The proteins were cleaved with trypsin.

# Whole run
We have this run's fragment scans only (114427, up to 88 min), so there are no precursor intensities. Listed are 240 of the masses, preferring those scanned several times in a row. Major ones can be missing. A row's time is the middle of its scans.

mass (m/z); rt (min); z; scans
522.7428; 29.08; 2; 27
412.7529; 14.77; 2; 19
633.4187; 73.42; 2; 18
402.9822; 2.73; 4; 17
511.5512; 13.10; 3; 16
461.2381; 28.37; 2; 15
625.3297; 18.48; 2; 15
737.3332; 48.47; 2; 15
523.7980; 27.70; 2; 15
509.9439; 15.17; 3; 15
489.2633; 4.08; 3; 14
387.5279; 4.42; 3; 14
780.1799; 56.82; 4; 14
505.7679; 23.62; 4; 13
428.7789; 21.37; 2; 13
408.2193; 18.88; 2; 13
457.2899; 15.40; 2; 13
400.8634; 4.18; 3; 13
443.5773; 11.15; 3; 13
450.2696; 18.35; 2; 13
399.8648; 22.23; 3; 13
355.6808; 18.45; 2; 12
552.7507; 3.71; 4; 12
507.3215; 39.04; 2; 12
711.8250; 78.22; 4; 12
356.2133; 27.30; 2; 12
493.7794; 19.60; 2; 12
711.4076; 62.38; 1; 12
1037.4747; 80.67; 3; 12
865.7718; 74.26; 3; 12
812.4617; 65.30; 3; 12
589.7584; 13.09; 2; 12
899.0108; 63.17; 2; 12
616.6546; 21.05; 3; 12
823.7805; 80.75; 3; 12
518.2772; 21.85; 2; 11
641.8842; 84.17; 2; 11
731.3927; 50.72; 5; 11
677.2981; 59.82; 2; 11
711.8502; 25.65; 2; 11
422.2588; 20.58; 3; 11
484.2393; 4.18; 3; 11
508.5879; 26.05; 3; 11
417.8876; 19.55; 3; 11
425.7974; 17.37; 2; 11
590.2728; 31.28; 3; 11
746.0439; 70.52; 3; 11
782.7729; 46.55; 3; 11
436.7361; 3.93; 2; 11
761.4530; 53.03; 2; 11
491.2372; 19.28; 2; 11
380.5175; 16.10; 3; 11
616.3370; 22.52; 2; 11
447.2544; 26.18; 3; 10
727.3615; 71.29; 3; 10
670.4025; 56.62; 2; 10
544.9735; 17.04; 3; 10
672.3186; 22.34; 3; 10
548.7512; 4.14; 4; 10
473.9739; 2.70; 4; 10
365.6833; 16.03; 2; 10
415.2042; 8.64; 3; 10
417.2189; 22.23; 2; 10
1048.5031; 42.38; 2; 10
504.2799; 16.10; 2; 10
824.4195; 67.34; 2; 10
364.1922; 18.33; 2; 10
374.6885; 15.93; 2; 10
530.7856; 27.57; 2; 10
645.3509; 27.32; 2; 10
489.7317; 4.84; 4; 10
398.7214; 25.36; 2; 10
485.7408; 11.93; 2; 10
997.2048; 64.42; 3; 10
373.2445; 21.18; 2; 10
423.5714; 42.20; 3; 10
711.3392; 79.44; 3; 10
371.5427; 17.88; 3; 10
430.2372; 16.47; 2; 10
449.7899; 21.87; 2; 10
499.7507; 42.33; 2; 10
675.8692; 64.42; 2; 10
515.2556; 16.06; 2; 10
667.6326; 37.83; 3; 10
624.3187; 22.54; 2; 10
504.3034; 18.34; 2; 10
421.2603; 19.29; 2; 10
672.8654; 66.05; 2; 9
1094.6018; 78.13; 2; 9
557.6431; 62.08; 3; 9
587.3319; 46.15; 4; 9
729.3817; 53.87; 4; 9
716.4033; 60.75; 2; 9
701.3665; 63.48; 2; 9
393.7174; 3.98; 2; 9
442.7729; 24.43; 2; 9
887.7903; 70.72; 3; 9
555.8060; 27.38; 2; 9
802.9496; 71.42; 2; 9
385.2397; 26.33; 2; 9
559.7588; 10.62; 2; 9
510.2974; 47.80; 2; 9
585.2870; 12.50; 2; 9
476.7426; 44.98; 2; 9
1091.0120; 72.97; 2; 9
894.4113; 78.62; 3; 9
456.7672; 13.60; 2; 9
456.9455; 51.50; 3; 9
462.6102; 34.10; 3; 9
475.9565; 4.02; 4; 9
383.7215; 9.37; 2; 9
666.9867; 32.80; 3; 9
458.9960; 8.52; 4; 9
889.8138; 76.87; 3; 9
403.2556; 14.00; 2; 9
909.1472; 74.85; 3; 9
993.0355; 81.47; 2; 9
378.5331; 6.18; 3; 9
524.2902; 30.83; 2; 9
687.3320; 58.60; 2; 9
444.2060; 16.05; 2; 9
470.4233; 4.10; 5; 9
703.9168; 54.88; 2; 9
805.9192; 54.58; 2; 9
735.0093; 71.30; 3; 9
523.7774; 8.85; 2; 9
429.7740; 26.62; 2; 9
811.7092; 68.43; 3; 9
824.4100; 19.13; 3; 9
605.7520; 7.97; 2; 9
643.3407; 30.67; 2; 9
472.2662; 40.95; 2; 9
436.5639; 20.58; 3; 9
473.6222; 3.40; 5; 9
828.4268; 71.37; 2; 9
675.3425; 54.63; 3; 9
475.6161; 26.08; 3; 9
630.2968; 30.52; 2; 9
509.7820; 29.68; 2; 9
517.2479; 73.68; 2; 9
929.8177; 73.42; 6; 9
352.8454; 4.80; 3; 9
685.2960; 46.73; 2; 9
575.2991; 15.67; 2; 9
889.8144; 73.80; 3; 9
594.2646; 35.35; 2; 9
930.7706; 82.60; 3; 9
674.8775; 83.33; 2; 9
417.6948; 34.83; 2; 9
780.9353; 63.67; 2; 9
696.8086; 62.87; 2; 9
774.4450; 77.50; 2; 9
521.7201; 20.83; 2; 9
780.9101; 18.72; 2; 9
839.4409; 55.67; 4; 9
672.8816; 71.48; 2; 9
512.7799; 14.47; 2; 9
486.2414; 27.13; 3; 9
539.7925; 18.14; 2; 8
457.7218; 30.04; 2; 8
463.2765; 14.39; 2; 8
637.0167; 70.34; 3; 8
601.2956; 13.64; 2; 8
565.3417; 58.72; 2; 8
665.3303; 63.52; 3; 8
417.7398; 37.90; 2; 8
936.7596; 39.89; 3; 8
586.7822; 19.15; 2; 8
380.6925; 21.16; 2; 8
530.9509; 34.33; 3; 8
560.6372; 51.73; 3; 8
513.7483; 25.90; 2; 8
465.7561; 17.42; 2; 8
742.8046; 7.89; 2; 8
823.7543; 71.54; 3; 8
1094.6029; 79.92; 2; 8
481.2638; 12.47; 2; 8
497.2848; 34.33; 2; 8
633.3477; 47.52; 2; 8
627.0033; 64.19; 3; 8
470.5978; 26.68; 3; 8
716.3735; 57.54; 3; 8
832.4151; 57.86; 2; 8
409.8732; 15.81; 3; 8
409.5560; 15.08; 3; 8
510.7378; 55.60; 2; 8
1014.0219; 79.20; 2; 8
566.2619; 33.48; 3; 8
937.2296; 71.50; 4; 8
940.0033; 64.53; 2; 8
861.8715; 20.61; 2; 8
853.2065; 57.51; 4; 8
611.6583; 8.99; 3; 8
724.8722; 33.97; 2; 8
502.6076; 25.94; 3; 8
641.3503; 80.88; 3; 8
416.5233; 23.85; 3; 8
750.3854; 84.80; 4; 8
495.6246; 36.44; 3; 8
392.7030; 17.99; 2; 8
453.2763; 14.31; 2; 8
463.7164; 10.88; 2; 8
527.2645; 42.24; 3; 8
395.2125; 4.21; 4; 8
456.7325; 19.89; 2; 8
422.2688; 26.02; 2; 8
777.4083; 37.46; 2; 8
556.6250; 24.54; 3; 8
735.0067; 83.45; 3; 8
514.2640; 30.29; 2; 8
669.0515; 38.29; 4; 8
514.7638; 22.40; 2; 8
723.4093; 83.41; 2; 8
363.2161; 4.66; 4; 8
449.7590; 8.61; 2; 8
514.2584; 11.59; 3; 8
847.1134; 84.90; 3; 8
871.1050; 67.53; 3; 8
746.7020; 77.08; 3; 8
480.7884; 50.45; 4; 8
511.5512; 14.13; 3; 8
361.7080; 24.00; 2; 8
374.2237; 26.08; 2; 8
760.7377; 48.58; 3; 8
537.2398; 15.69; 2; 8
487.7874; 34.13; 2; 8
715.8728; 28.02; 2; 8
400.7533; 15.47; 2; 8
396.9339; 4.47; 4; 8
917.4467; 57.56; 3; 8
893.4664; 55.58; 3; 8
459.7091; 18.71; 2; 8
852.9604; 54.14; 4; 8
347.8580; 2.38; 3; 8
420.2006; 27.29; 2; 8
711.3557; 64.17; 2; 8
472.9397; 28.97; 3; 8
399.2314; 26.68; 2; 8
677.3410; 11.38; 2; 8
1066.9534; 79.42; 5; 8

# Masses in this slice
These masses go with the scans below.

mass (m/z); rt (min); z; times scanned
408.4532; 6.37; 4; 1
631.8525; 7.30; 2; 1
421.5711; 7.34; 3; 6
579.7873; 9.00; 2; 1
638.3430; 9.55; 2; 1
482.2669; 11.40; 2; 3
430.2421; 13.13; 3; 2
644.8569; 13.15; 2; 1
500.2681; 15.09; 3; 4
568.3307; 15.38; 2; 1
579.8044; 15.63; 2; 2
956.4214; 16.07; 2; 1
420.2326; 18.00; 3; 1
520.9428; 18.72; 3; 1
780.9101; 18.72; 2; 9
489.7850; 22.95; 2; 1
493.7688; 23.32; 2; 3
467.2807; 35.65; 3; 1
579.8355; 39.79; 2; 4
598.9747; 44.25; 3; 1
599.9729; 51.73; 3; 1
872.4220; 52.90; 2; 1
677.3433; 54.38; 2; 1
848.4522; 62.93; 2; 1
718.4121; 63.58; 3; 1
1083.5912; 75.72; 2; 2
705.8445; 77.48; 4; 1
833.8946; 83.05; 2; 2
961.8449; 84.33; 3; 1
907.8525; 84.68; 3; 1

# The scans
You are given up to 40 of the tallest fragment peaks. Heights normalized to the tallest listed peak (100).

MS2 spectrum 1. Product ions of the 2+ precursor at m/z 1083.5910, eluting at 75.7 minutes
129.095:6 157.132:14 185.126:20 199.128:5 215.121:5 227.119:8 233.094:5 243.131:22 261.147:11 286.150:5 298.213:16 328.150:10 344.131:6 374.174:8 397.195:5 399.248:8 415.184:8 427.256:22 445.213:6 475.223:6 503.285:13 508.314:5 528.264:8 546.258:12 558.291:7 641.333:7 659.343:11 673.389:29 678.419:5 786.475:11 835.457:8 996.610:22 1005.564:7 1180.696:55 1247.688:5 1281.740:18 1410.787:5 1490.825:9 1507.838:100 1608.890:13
Plausible peptides: {"AILEMTPETPSPLIGILENK": 0.99}
Annotated peaks:
m/z 503.285: y4
m/z 673.389: y6
m/z 786.475: y7
m/z 996.610: y9
m/z 1180.696: y11
m/z 1281.740: y12
m/z 1410.787: y13
m/z 1507.838: y14
m/z 1608.890: y15
m/z 185.126: b2
m/z 298.213: b3
m/z 427.256: b4
m/z 558.291: b5
m/z 659.343: b6
m/z 1490.825: y14-17
m/z 641.333: b6-18
m/z 157.132: a2
m/z 233.094: MT internal
m/z 328.150: TPE internal
m/z 374.174: LEM internal
m/z 415.184: ETPS internal
m/z 475.223: LEMT internal
m/z 508.314: PSPLI internal

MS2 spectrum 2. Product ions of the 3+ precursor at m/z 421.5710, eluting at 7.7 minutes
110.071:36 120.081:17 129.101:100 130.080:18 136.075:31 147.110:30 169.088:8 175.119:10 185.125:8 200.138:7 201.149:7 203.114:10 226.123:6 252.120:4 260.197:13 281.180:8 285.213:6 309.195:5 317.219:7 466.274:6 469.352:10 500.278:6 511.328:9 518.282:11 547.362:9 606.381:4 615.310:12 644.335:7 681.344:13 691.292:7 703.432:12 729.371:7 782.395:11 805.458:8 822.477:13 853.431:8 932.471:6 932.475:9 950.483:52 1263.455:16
Plausible peptides: {"LAKPATYEEIK": 0.99}
Annotated peaks:
m/z 147.110: y1
m/z 260.197: y2
m/z 518.282: y4
m/z 681.344: y5
m/z 782.395: y6
m/z 853.431: y7
m/z 950.483: y8
m/z 129.101: y1-18
m/z 932.471: y8-18
m/z 691.292: PATYEE internal
m/z 136.075: Imm-Y

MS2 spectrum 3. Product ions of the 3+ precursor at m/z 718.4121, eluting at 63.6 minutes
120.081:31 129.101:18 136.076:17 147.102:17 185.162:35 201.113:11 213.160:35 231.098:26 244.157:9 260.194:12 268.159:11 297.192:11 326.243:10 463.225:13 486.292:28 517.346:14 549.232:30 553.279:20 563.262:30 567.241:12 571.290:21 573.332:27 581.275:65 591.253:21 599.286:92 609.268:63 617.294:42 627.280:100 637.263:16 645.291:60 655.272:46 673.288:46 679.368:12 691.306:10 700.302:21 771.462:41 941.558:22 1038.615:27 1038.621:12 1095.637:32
Plausible peptides: {"VILFSSGPGTVGPGLVVSPELK": 0.90}
Annotated peaks:
m/z 260.194: y2
m/z 486.292: y4
m/z 573.332: y5
m/z 771.462: y7
m/z 941.558: y9
m/z 1038.621: y10
m/z 1095.637: y11
m/z 213.160: b2
m/z 326.243: b3
m/z 129.101: y1-18
m/z 185.162: a2
m/z 120.081: Imm-F

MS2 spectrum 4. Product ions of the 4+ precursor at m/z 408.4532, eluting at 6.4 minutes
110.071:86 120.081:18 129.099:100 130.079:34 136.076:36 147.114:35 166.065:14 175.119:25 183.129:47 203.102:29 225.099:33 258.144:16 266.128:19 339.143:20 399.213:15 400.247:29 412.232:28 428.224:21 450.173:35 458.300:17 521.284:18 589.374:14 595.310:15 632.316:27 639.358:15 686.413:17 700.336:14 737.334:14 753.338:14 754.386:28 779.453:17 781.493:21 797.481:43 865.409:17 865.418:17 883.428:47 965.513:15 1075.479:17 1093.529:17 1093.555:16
Plausible peptides: {"AQSHNPIEDNLHQK": 0.90}
Annotated peaks:
m/z 147.114: y1
m/z 412.232: y3
m/z 639.358: y5
m/z 754.386: y6
m/z 883.428: y7
m/z 1093.555: y9
m/z 258.144: y2-17
m/z 865.418: y7-18
m/z 595.310: y10-18^2
m/z 339.143: SHN internal
m/z 110.071: Imm-H

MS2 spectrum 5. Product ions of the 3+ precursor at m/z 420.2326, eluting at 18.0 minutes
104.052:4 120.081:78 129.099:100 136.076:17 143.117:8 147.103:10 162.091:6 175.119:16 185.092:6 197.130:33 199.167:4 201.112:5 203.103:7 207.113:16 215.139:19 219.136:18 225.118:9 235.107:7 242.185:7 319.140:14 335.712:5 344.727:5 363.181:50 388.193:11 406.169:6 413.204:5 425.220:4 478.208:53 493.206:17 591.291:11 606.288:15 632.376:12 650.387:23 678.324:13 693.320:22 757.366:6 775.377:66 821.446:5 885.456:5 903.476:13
Plausible peptides: {"EIIKPSIDGMR": 0.99}
Annotated peaks:
m/z 175.119: y1
m/z 363.181: y3
m/z 478.208: y4
m/z 591.291: y5
m/z 678.324: y6
m/z 775.377: y7
m/z 388.193: y7^2
m/z 903.476: y8
m/z 757.366: y7-18
m/z 885.456: y8-18
m/z 650.387: b6-18
m/z 215.139: a2
m/z 413.204: PSID internal
m/z 104.052: Imm-M

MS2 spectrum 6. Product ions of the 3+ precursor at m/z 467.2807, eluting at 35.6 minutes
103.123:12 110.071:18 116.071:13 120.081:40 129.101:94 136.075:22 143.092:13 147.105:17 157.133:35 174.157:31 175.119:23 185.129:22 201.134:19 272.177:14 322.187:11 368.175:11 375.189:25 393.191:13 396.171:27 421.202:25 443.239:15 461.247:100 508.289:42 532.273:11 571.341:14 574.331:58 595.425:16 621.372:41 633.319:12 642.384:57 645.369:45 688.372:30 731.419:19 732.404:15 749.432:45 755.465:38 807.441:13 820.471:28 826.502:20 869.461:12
Plausible peptides: {"KLDTIALALGTQR": 0.99}
Annotated peaks:
m/z 175.119: y1
m/z 461.247: y4
m/z 574.331: y5
m/z 645.369: y6
m/z 571.341: b5
m/z 642.384: b6
m/z 755.465: b7
m/z 826.502: b8
m/z 443.239: y4-18

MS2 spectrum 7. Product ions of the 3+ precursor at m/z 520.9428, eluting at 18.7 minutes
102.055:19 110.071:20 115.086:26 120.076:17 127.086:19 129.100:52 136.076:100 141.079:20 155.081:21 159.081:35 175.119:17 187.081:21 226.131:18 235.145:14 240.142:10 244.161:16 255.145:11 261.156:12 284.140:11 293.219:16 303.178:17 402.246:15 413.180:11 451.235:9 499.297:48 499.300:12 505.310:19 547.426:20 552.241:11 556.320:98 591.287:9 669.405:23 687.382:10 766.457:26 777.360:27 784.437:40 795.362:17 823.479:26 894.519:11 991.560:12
Plausible peptides: {"GETGPAGPAGPIGPVGAR": 0.99}
Annotated peaks:
m/z 175.119: y1
m/z 303.178: y3
m/z 402.246: y4
m/z 499.300: y5
m/z 556.320: y6
m/z 669.405: y7
m/z 766.457: y8
m/z 823.479: y9
m/z 894.519: y10
m/z 991.560: y11
m/z 795.362: b10
m/z 552.241: b7-18
m/z 777.360: b10-18
m/z 102.055: Imm-E

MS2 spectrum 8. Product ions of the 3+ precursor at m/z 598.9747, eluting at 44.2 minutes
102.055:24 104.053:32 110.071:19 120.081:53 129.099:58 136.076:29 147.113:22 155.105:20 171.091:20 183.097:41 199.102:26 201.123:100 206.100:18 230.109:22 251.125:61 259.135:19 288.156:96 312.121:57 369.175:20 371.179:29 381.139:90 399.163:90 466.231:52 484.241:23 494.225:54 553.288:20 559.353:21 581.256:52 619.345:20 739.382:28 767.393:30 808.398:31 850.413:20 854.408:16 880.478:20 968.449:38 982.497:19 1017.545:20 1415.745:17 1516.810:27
Plausible peptides: {"MFTGIVEHIGTVAEYK": 0.90}
Annotated peaks:
m/z 147.113: y1
m/z 767.393: y7
m/z 880.478: y8
m/z 1017.545: y9
m/z 1415.745: y13
m/z 1516.810: y14
m/z 251.125: a2
m/z 102.055: Imm-E
m/z 104.053: Imm-M
m/z 110.071: Imm-H
m/z 120.081: Imm-F
m/z 136.076: Imm-Y

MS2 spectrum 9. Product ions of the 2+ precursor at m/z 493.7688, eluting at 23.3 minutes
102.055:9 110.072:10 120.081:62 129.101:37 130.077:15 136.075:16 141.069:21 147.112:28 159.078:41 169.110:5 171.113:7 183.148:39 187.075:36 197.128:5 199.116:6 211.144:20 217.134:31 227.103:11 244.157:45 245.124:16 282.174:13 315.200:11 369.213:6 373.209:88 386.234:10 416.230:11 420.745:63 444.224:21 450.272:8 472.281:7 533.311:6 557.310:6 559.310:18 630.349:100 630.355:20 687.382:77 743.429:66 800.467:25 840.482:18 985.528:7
Plausible peptides: {"GEIGPFAAPK": 0.99}
Annotated peaks:
m/z 147.112: y1
m/z 315.200: y3
m/z 386.234: y4
m/z 533.311: y5
m/z 630.355: y6
m/z 687.382: y7
m/z 800.467: y8
m/z 187.075: b2
m/z 129.101: y1-18
m/z 369.213: y4-17
m/z 159.078: a2
m/z 102.055: Imm-E
m/z 120.081: Imm-F
Probable second peptide in the scan: FPLASVPEK, charge 2, m/z 494.28; its peaks: y3 373.209, y5 559.310, y6 630.349, y7 743.429, y8 840.482

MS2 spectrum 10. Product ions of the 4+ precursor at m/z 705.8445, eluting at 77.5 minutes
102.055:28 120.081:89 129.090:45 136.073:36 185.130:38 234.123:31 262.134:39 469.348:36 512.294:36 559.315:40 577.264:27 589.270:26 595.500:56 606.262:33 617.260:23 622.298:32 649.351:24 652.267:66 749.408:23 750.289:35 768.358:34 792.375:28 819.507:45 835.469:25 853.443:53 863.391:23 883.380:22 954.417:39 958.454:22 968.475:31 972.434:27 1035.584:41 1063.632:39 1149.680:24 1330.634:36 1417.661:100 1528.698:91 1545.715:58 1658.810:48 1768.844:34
Plausible peptides: {"LAEYDSLLEQLQSSFQDGFHHLSR": 0.99}
Annotated peaks:
m/z 512.294: y4
m/z 649.351: y5
m/z 853.443: y7
m/z 968.475: y8
m/z 622.298: y10^2
m/z 1330.634: y11
m/z 1417.661: y12
m/z 1545.715: y13
m/z 1658.810: y14
m/z 958.454: y16^2
m/z 185.130: b2
m/z 792.375: b7
m/z 1528.698: y13-17
m/z 1768.844: y15-18
m/z 102.055: Imm-E
m/z 120.081: Imm-F
m/z 136.073: Imm-Y

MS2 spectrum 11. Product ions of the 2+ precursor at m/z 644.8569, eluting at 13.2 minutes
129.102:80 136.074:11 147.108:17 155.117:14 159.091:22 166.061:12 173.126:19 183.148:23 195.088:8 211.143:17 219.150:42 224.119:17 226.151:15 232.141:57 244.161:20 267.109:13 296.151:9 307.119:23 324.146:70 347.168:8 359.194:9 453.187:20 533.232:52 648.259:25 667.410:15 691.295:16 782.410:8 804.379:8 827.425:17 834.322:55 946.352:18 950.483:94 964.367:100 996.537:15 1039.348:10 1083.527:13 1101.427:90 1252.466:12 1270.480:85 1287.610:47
Plausible peptides: none found

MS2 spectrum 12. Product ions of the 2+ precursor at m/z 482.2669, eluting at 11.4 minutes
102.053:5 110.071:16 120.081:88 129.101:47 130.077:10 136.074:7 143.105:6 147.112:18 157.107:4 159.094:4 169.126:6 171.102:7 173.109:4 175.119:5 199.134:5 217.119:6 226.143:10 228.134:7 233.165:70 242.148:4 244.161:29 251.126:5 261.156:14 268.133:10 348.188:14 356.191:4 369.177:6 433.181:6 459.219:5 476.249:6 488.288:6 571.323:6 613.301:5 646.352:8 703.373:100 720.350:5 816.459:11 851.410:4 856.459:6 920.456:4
Plausible peptides: {"FIGGLQSNK": 0.99}
Annotated peaks:
m/z 147.112: y1
m/z 348.188: y3
m/z 476.249: y4
m/z 646.352: y6
m/z 816.459: y8
m/z 261.156: b2
m/z 488.288: b5
m/z 703.373: b7
m/z 459.219: y4-17
m/z 571.323: y5-18
m/z 233.165: a2
m/z 228.134: IGG internal
m/z 242.148: LQ internal
m/z 356.191: GGLQ internal
m/z 120.081: Imm-F

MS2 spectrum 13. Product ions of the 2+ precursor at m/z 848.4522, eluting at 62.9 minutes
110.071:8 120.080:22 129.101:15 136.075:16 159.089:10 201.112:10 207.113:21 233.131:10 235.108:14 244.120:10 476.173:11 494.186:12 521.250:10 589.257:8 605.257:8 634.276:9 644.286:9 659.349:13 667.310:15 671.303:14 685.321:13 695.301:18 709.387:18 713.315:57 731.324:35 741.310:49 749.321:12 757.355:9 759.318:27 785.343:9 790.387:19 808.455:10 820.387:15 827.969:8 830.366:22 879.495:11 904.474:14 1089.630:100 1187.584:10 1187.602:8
Plausible peptides: {"SFSGDIPLAVGFGISTK": 0.90}
Annotated peaks:
m/z 709.387: y7
m/z 808.455: y8
m/z 879.495: y9
m/z 1089.630: y11
m/z 235.108: b2
m/z 494.186: b5
m/z 129.101: y1-18
m/z 476.173: b5-18
m/z 589.257: b6-18
m/z 207.113: a2
m/z 120.080: Imm-F

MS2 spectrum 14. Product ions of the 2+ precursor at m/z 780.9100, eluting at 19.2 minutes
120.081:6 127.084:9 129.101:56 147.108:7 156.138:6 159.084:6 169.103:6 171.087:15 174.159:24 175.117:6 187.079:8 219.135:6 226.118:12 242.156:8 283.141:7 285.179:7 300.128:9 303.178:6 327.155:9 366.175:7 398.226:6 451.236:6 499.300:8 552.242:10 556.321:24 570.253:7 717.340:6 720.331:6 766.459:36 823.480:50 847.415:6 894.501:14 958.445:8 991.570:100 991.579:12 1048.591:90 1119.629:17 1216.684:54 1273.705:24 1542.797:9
Same neutral mass as scan 7, in a different charge state and at about the same time. Shared peaks include that scan's y1, y3, y5, y6, y8, y9 and y11.
Plausible peptides: {"GETGPAGPAGPIGPVGAR": 0.99}
Annotated peaks:
m/z 175.117: y1
m/z 303.178: y3
m/z 499.300: y5
m/z 556.321: y6
m/z 766.459: y8
m/z 823.480: y9
m/z 991.570: y11
m/z 1048.591: y12
m/z 1119.629: y13
m/z 1216.684: y14
m/z 1273.705: y15
m/z 570.253: b7
m/z 552.242: b7-18
m/z 720.331: b9-18
m/z 226.118: GPA internal
m/z 283.141: GPAG internal

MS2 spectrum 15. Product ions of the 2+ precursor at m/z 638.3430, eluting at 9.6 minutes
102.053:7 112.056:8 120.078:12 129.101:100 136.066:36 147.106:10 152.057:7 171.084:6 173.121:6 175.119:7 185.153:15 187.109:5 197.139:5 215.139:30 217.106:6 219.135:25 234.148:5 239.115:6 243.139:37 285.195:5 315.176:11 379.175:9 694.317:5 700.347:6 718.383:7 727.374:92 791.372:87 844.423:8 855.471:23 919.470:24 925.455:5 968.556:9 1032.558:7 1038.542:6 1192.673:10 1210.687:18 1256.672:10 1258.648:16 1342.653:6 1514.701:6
Plausible peptides: {"EIIKPSIDGM(+15.99)R at M+1": 0.99}
Annotated peaks:
m/z 175.119: y1
m/z 379.175: y3
m/z 694.317: y6
m/z 791.372: y7
m/z 919.470: y8
m/z 1032.558: y9
m/z 243.139: b2
m/z 315.176: y3-64
m/z 727.374: y7-64
m/z 855.471: y8-64
m/z 968.556: y9-64
m/z 102.053: a1
m/z 215.139: a2

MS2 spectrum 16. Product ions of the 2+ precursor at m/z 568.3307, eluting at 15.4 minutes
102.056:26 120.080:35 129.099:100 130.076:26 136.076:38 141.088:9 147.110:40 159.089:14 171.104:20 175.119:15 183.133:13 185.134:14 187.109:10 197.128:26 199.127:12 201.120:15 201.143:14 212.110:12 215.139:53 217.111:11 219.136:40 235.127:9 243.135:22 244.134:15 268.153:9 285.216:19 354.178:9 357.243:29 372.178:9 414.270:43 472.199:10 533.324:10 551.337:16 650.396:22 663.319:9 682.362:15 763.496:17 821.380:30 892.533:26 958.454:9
Plausible peptides: {"ELEIVHPAVK at M+1": 0.99}
Annotated peaks:
m/z 414.270: y4
m/z 551.337: y5
m/z 650.396: y6
m/z 763.496: y7
m/z 892.533: y8
m/z 243.135: b2
m/z 372.178: b3
m/z 102.056: a1
m/z 215.139: a2

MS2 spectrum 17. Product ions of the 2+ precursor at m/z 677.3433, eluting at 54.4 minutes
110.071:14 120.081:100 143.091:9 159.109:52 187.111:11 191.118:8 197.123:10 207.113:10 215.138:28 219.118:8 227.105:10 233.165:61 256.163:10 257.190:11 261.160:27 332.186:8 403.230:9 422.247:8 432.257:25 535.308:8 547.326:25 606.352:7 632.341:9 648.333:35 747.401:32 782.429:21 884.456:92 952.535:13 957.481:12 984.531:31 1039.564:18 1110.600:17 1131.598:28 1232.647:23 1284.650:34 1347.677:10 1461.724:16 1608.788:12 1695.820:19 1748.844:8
Plausible peptides: {"APEVDSVLQHMK": 0.55}
Annotated peaks:
m/z 957.481: y8
m/z 110.071: Imm-H

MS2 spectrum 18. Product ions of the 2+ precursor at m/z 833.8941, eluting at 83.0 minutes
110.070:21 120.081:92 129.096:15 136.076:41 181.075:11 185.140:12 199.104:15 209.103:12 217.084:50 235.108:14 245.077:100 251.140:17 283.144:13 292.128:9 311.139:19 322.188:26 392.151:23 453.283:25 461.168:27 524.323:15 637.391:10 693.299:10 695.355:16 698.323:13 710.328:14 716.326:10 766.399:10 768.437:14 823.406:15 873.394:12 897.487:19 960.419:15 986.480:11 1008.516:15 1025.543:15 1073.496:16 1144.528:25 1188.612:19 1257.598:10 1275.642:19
Plausible peptides: {"DEFSYQEMIAHLAL": 0.99}
Annotated peaks:
m/z 453.283: y4
m/z 524.323: y5
m/z 768.437: y7
m/z 897.487: y8
m/z 1025.543: y9
m/z 1188.612: y10
m/z 1275.642: y11
m/z 245.077: b2
m/z 392.151: b3
m/z 1008.516: y9-17
m/z 461.168: b4-18
m/z 217.084: a2
m/z 209.103: AH internal
m/z 235.108: FS internal
m/z 292.128: YQ internal
m/z 322.188: IAH internal
m/z 110.070: Imm-H
m/z 120.081: Imm-F
m/z 136.076: Imm-Y

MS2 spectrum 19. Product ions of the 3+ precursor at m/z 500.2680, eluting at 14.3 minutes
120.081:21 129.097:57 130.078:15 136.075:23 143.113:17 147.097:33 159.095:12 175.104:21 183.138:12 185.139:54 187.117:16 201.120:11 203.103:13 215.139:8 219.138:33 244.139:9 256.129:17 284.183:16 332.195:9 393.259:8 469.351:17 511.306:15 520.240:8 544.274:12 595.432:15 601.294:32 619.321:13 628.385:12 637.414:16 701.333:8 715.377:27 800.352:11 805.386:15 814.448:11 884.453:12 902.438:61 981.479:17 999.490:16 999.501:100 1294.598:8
Plausible peptides: {"SSVILPPGETYAHK": 0.90}
Annotated peaks:
m/z 619.321: y5
m/z 805.386: y7
m/z 902.438: y8
m/z 999.490: y9
m/z 981.479: y9-18
m/z 256.129: b3-18
m/z 136.075: Imm-Y

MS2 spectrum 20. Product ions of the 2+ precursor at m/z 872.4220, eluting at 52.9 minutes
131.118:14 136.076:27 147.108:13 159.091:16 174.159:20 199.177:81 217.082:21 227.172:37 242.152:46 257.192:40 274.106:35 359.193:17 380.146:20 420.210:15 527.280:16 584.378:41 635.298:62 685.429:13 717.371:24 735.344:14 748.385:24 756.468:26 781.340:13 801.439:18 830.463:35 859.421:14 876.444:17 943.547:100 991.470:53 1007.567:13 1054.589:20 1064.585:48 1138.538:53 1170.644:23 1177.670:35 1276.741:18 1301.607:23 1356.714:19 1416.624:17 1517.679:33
Plausible peptides: {"LITDYFDQISQDTGK": 0.99}
Annotated peaks:
m/z 420.210: y4
m/z 635.298: y6
m/z 748.385: y7
m/z 876.444: y8
m/z 991.470: y9
m/z 1138.538: y10
m/z 1301.607: y11
m/z 1416.624: y12
m/z 1517.679: y13
m/z 859.421: y8-17
m/z 274.106: DTG internal
m/z 380.146: TDY internal
m/z 136.076: Imm-Y

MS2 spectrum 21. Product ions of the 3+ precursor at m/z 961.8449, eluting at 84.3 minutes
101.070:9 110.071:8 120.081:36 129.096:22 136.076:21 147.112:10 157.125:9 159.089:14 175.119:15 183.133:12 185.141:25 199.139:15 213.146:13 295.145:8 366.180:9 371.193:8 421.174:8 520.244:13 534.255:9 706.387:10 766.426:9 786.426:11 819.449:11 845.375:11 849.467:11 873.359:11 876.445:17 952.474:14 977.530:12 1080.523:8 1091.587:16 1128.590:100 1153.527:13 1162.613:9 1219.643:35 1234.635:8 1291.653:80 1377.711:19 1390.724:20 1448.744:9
Plausible peptides: {"FFALQVLSEQAQAASAGANQETLFALR at M+2": 0.85}
Annotated peaks:
m/z 175.119: y1
m/z 849.467: y7
m/z 977.530: y8
m/z 1091.587: y9
m/z 1162.613: y10
m/z 1219.643: y11
m/z 1377.711: y13
m/z 1448.744: y14
m/z 295.145: b2
m/z 366.180: b3
m/z 706.387: b6
m/z 1234.635: b11
m/z 101.070: Imm-Q
m/z 120.081: Imm-F

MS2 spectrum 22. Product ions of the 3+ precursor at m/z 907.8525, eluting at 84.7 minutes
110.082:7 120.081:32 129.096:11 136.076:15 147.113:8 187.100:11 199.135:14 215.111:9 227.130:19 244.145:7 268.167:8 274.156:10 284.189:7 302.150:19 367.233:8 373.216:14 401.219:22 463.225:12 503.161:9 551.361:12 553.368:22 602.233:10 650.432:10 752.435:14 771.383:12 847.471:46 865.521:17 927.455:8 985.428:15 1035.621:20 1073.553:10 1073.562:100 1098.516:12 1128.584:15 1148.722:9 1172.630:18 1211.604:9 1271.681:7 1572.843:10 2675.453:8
Plausible peptides: {"IAVPAVVVSQALPGFVVPEPSQFLQK at M+1": 0.90}
Annotated peaks:
m/z 147.113: y1
m/z 268.167: y4^2
m/z 847.471: y7
m/z 1073.562: y9
m/z 1172.630: y10
m/z 1271.681: y11
m/z 1572.843: y14
m/z 551.361: b6
m/z 650.432: b7
m/z 1035.621: b11
m/z 1148.722: b12
m/z 302.150: PGF internal
m/z 367.233: VPAV internal
m/z 401.219: PGFV internal
m/z 120.081: Imm-F

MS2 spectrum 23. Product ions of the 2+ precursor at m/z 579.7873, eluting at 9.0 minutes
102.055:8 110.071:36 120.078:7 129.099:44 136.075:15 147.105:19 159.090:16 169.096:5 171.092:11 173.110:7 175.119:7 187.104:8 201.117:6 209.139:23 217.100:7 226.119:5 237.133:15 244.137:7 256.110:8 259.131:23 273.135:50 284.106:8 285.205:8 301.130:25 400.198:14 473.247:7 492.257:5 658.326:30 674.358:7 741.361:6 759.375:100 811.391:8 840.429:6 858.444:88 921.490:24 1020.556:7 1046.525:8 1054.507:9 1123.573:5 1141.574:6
Plausible peptides: {"NWVTGQGSGPR": 0.99}
Annotated peaks:
m/z 175.119: y1
m/z 473.247: y5
m/z 658.326: y7
m/z 759.375: y8
m/z 858.444: y9
m/z 301.130: b2
m/z 400.198: b3
m/z 741.361: y8-18
m/z 840.429: y9-18
m/z 284.106: b2-17
m/z 273.135: a2
m/z 159.090: Imm-W

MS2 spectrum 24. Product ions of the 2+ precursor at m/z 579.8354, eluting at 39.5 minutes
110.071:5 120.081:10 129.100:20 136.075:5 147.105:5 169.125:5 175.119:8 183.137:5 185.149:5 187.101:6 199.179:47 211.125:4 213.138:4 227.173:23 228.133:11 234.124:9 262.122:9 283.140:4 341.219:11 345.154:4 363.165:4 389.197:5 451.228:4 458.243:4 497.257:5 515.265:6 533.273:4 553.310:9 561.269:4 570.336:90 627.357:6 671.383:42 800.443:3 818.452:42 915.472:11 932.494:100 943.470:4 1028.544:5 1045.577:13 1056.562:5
Plausible peptides: {"ILNFTPGQLR": 0.99}
Annotated peaks:
m/z 175.119: y1
m/z 570.336: y5
m/z 671.383: y6
m/z 818.452: y7
m/z 932.494: y8
m/z 1045.577: y9
m/z 227.173: b2
m/z 341.219: b3
m/z 553.310: y5-17
m/z 800.443: y7-18
m/z 915.472: y8-17
m/z 1028.544: y9-17
m/z 199.179: a2
m/z 228.133: LN internal
m/z 283.140: PGQ internal
m/z 345.154: NFT-18 internal
m/z 363.165: NFT internal
m/z 120.081: Imm-F

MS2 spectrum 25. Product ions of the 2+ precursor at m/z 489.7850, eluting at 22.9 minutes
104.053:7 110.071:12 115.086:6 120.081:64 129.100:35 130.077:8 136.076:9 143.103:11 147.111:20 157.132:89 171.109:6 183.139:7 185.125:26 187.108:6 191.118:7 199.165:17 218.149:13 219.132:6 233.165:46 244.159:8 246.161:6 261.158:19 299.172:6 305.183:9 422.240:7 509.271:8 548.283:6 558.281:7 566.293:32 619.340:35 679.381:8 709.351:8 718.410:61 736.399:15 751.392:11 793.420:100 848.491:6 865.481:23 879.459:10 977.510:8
Plausible peptides: {"LFVSNLSAK": 0.99}
Annotated peaks:
m/z 147.111: y1
m/z 218.149: y2
m/z 305.183: y3
m/z 619.340: y6
m/z 718.410: y7
m/z 865.481: y8
m/z 261.158: b2
m/z 233.165: a2
m/z 120.081: Imm-F

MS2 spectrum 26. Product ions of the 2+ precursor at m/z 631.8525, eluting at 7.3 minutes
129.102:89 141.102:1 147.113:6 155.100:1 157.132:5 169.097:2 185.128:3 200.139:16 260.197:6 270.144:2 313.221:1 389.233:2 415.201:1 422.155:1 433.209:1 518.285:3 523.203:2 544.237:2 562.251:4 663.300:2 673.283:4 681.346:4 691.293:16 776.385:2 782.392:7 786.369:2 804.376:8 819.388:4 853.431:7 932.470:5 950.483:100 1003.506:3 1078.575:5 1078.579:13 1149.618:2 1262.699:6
Same neutral mass as scan 2, at another charge and at about the same time. Shared peaks include scan 2's y1, y2, y4, y5, y6, y7 and y8.
Plausible peptides: {"LAKPATYEEIK": 0.99}
Annotated peaks:
m/z 147.113: y1
m/z 260.197: y2
m/z 518.285: y4
m/z 681.346: y5
m/z 782.392: y6
m/z 853.431: y7
m/z 950.483: y8
m/z 1078.579: y9
m/z 1149.618: y10
m/z 185.128: b2
m/z 313.221: b3
m/z 1003.506: b9
m/z 129.102: y1-18
m/z 932.470: y8-18
m/z 157.132: a2
m/z 1262.699: precursor
m/z 141.102: PA-28 internal
m/z 169.097: PA internal
m/z 200.139: AK internal
m/z 270.144: PAT internal
m/z 422.155: YEE internal
m/z 433.209: PATY internal
m/z 523.203: TYEE internal
m/z 562.251: PATYE internal
m/z 691.293: PATYEE internal

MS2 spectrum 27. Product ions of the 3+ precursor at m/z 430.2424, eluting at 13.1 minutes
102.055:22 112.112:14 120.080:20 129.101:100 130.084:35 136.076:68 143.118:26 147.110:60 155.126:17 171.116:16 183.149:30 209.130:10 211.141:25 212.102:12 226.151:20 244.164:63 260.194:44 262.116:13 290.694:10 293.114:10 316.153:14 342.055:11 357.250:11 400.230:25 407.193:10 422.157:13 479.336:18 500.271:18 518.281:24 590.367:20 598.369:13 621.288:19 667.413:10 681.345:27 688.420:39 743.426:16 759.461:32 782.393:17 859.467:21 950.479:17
Compared with scan 2, this peptide measures about 26.01 Da heavier. Shared peaks include that scan's y1, y2, y4, y5, y6 and y8.
Plausible peptides: {"(+26.02)-LAKPATYEEIK": 0.85}
Annotated peaks:
m/z 147.110: y1
m/z 260.194: y2
m/z 518.281: y4
m/z 681.345: y5
m/z 782.393: y6
m/z 950.479: y8
m/z 211.141: b2
m/z 129.101: y1-18
m/z 130.084: y1-17
m/z 500.271: y4-18
m/z 590.367: b6-18
m/z 112.112: a1
m/z 183.149: a2
m/z 293.114: YE internal
m/z 422.157: YEE internal
m/z 102.055: Imm-E
m/z 136.076: Imm-Y

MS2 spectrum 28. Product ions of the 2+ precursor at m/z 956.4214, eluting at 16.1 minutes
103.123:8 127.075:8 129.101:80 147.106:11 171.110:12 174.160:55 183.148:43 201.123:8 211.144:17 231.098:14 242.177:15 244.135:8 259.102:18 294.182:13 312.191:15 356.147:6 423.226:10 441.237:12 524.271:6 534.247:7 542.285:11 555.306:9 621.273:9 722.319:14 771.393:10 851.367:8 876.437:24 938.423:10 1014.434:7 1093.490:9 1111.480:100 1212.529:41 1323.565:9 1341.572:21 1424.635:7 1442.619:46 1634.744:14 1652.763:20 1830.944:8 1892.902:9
Plausible peptides: {"EEPITETPYETSEEEK at M+1": 0.99}
Annotated peaks:
m/z 534.247: y4
m/z 621.273: y5
m/z 722.319: y6
m/z 851.367: y7
m/z 1014.434: y8
m/z 1111.480: y9
m/z 1212.529: y10
m/z 1341.572: y11
m/z 1442.619: y12
m/z 1652.763: y14
m/z 356.147: b3
m/z 129.101: y1-18
m/z 1323.565: y11-18
m/z 1634.744: y14-18
m/z 231.098: a2
m/z 183.148: PI-28 internal
m/z 211.144: PI internal
m/z 294.182: PIT-18 internal
m/z 312.191: PIT internal
m/z 441.237: EPIT internal
m/z 542.285: PITET internal

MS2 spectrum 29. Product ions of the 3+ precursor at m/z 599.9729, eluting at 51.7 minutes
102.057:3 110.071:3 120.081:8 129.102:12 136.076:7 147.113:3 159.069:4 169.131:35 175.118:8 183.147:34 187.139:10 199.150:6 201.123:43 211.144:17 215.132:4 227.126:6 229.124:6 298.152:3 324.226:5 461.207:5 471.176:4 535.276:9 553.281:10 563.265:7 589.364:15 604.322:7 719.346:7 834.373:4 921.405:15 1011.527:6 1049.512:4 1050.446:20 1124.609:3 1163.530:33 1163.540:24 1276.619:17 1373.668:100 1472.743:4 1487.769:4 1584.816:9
Plausible peptides: {"DLPVPILESDDKWDR": 0.99}
Annotated peaks:
m/z 175.118: y1
m/z 604.322: y4
m/z 719.346: y5
m/z 834.373: y6
m/z 921.405: y7
m/z 461.207: y7^2
m/z 1050.446: y8
m/z 1163.530: y9
m/z 1276.619: y10
m/z 1373.668: y11
m/z 1472.743: y12
m/z 201.123: a2
m/z 211.144: LP internal
m/z 324.226: PIL internal

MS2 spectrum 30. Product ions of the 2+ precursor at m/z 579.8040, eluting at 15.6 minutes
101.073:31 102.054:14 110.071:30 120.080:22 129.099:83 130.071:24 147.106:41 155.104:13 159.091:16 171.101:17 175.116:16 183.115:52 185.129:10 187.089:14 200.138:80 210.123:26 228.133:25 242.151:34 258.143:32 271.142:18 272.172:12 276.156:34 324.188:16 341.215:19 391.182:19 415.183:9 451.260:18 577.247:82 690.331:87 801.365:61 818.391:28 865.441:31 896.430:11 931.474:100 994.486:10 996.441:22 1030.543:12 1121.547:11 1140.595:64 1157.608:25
Plausible peptides: {"QVLQLGEDEK": 0.99}
Annotated peaks:
m/z 276.156: y2
m/z 391.182: y3
m/z 577.247: y5
m/z 690.331: y6
m/z 818.391: y7
m/z 931.474: y8
m/z 1030.543: y9
m/z 228.133: b2
m/z 341.215: b3
m/z 258.143: y2-18
m/z 801.365: y7-17
m/z 210.123: b2-18
m/z 865.441: b8-18
m/z 994.486: b9-18
m/z 200.138: a2
m/z 242.151: LQ internal
m/z 415.183: LGED internal
m/z 102.054: Imm-E

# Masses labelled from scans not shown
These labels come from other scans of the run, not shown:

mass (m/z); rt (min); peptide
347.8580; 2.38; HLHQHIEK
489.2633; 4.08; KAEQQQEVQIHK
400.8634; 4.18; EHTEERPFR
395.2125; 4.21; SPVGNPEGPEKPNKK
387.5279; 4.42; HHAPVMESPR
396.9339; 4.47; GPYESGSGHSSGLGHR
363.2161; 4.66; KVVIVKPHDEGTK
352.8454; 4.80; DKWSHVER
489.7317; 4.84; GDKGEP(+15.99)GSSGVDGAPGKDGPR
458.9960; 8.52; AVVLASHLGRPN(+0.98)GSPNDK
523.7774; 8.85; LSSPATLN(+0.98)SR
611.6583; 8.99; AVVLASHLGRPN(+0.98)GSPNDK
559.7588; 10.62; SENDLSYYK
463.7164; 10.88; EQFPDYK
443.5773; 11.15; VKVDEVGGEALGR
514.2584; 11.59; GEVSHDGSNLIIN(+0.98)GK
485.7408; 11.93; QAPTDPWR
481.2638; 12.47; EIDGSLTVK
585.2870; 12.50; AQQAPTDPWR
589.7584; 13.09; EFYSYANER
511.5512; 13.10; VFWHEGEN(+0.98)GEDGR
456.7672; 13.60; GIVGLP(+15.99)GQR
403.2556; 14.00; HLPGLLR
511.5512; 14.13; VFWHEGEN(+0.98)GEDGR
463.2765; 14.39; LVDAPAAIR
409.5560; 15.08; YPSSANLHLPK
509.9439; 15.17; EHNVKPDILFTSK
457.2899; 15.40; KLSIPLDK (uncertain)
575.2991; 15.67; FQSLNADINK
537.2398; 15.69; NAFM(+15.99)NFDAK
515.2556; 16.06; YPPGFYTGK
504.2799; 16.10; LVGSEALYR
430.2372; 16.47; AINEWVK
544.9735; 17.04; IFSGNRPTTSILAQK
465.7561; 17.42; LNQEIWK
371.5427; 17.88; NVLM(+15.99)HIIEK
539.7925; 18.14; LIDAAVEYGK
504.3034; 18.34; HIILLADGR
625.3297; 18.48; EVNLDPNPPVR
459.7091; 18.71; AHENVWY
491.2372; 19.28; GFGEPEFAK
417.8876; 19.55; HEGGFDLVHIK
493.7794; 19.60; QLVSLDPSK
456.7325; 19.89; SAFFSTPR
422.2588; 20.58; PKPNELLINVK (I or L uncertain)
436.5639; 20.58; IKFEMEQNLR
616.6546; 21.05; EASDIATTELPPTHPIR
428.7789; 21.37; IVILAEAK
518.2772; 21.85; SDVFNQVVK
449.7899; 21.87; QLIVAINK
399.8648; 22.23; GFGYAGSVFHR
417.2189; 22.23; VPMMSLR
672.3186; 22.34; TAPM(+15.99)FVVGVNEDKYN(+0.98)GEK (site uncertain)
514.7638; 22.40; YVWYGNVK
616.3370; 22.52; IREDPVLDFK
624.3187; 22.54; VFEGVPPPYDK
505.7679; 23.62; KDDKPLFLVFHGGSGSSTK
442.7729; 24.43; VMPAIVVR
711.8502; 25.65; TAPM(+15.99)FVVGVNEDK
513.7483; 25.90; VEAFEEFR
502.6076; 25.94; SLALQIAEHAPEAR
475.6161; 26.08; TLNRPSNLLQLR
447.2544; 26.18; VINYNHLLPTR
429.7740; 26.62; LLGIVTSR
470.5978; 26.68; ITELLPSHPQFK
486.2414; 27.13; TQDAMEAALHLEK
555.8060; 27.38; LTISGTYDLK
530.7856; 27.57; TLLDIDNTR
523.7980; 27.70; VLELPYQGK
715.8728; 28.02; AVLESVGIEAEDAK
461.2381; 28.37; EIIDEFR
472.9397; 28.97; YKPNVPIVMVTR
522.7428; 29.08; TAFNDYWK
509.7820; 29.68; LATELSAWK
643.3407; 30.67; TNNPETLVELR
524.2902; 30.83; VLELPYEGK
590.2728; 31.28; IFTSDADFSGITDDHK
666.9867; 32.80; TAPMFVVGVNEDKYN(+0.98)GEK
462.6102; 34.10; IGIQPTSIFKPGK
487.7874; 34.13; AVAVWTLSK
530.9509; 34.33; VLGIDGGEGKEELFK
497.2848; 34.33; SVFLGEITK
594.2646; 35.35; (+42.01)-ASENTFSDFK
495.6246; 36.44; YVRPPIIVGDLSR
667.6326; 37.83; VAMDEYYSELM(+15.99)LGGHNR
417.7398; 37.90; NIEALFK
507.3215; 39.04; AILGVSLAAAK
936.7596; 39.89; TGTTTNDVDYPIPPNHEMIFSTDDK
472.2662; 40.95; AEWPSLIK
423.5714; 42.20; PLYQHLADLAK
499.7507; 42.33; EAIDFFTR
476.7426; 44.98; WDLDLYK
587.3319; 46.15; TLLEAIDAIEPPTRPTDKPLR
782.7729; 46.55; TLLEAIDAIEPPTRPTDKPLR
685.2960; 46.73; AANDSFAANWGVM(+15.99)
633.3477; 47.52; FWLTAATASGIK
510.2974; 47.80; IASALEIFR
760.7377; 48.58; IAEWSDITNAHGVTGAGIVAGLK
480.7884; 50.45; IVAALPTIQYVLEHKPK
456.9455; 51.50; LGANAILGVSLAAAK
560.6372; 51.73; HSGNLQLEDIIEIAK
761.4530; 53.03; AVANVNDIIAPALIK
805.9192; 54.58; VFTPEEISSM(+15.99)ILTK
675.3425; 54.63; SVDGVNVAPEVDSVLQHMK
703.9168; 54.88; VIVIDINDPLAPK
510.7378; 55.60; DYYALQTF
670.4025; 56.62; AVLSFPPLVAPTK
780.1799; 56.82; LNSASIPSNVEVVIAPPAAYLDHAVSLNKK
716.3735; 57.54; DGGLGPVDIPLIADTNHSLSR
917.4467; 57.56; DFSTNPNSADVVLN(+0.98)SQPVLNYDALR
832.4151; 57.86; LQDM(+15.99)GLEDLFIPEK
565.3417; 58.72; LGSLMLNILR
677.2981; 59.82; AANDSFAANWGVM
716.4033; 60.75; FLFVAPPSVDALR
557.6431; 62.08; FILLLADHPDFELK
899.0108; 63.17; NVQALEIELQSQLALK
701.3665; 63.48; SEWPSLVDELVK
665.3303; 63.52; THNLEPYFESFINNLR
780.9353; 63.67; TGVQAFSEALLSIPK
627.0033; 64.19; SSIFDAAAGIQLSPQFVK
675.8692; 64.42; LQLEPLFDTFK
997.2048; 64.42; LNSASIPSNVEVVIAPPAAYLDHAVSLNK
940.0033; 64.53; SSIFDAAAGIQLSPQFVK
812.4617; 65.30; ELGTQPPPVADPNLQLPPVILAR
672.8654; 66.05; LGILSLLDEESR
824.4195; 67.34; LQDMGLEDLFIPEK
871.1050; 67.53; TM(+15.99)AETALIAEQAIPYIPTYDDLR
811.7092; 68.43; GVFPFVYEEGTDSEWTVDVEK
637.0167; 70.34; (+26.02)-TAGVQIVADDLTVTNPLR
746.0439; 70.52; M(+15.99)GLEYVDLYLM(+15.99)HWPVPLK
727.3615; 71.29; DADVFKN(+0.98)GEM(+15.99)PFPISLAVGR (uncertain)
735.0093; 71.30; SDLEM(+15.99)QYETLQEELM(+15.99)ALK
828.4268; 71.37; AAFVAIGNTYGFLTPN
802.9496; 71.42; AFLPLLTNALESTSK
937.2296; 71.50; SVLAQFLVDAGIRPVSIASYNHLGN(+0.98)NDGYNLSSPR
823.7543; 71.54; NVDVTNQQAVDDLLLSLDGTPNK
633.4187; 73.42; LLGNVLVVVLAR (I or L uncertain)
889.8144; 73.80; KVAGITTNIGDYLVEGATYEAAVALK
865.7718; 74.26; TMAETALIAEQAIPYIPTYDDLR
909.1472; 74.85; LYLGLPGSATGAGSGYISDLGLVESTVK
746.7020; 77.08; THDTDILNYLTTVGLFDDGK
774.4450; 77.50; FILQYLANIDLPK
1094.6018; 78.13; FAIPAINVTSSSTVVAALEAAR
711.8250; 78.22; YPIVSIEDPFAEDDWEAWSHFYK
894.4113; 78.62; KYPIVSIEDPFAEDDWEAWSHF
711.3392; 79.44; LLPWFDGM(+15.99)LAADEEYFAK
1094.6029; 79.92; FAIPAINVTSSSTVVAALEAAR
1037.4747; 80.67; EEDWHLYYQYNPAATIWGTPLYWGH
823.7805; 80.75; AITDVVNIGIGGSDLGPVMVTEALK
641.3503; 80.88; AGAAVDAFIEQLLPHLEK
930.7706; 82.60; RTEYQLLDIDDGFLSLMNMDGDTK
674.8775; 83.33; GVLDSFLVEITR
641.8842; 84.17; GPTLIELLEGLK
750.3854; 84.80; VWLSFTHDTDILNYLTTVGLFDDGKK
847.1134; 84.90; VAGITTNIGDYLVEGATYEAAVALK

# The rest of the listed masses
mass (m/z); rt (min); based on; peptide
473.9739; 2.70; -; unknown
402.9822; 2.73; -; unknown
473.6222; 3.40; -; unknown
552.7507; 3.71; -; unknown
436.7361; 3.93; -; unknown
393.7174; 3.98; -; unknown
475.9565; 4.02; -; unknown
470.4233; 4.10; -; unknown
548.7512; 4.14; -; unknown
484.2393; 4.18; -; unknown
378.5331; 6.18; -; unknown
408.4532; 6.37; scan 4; AQSHNPIEDNLHQK
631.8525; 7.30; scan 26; LAKPATYEEIK
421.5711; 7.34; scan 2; LAKPATYEEIK
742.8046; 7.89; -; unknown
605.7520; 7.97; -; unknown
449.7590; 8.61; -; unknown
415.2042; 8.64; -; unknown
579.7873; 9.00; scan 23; NWVTGQGSGPR
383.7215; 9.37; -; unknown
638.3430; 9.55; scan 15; EIIKPSIDGM(+15.99)R at M+1
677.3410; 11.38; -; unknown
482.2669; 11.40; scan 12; FIGGLQSNK
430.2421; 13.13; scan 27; (+26.02)-LAKPATYEEIK
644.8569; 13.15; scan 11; unknown
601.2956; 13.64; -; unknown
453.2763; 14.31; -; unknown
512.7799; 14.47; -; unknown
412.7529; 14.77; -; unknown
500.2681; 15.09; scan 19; SSVILPPGETYAHK
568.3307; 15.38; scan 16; ELEIVHPAVK at M+1
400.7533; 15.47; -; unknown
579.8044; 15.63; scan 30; QVLQLGEDEK
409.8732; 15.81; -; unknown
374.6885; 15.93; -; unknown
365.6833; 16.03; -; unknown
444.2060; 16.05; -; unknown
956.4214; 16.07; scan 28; EEPITETPYETSEEEK at M+1
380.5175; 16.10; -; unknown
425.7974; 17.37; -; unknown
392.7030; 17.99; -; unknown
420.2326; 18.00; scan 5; EIIKPSIDGMR
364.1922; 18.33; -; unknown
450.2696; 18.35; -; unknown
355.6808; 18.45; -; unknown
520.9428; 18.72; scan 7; GETGPAGPAGPIGPVGAR
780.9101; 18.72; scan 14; GETGPAGPAGPIGPVGAR
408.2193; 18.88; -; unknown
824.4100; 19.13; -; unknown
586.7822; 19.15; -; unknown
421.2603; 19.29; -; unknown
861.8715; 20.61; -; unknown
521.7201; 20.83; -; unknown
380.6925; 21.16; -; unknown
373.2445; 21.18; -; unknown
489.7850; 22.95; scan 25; LFVSNLSAK
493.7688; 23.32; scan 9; GEIGPFAAPK
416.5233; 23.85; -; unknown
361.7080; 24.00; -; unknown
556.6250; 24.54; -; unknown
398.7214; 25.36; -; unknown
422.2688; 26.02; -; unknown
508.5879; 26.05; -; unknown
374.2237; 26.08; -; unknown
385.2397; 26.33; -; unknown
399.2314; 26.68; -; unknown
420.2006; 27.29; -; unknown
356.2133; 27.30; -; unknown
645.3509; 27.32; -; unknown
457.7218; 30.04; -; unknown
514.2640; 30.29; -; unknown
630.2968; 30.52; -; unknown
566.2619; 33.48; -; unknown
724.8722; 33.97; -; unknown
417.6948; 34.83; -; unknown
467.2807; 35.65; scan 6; KLDTIALALGTQR
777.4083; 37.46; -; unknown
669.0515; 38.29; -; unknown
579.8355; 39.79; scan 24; ILNFTPGQLR
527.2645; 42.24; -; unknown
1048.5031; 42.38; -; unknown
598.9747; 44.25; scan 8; MFTGIVEHIGTVAEYK
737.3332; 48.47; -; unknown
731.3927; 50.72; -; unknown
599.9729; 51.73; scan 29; DLPVPILESDDKWDR
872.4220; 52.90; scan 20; LITDYFDQISQDTGK
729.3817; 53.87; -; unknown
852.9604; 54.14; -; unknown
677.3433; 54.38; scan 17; APEVDSVLQHMK (uncertain)
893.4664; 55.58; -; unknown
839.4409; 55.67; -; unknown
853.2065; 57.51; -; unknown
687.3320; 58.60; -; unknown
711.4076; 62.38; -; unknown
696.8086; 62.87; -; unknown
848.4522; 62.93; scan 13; SFSGDIPLAVGFGISTK
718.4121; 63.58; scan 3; VILFSSGPGTVGPGLVVSPELK
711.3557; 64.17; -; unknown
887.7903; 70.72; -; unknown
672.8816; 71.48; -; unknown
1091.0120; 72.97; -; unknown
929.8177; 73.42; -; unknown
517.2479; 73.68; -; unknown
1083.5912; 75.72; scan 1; AILEMTPETPSPLIGILENK
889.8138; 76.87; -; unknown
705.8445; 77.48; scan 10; LAEYDSLLEQLQSSFQDGFHHLSR
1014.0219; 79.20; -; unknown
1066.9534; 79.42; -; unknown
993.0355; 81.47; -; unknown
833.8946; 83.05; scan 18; DEFSYQEMIAHLAL
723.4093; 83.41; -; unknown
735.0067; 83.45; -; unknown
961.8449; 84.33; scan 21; FFALQVLSEQAQAASAGANQETLFALR at M+2
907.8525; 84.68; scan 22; IAVPAVVVSQALPGFVVPEPSQFLQK at M+1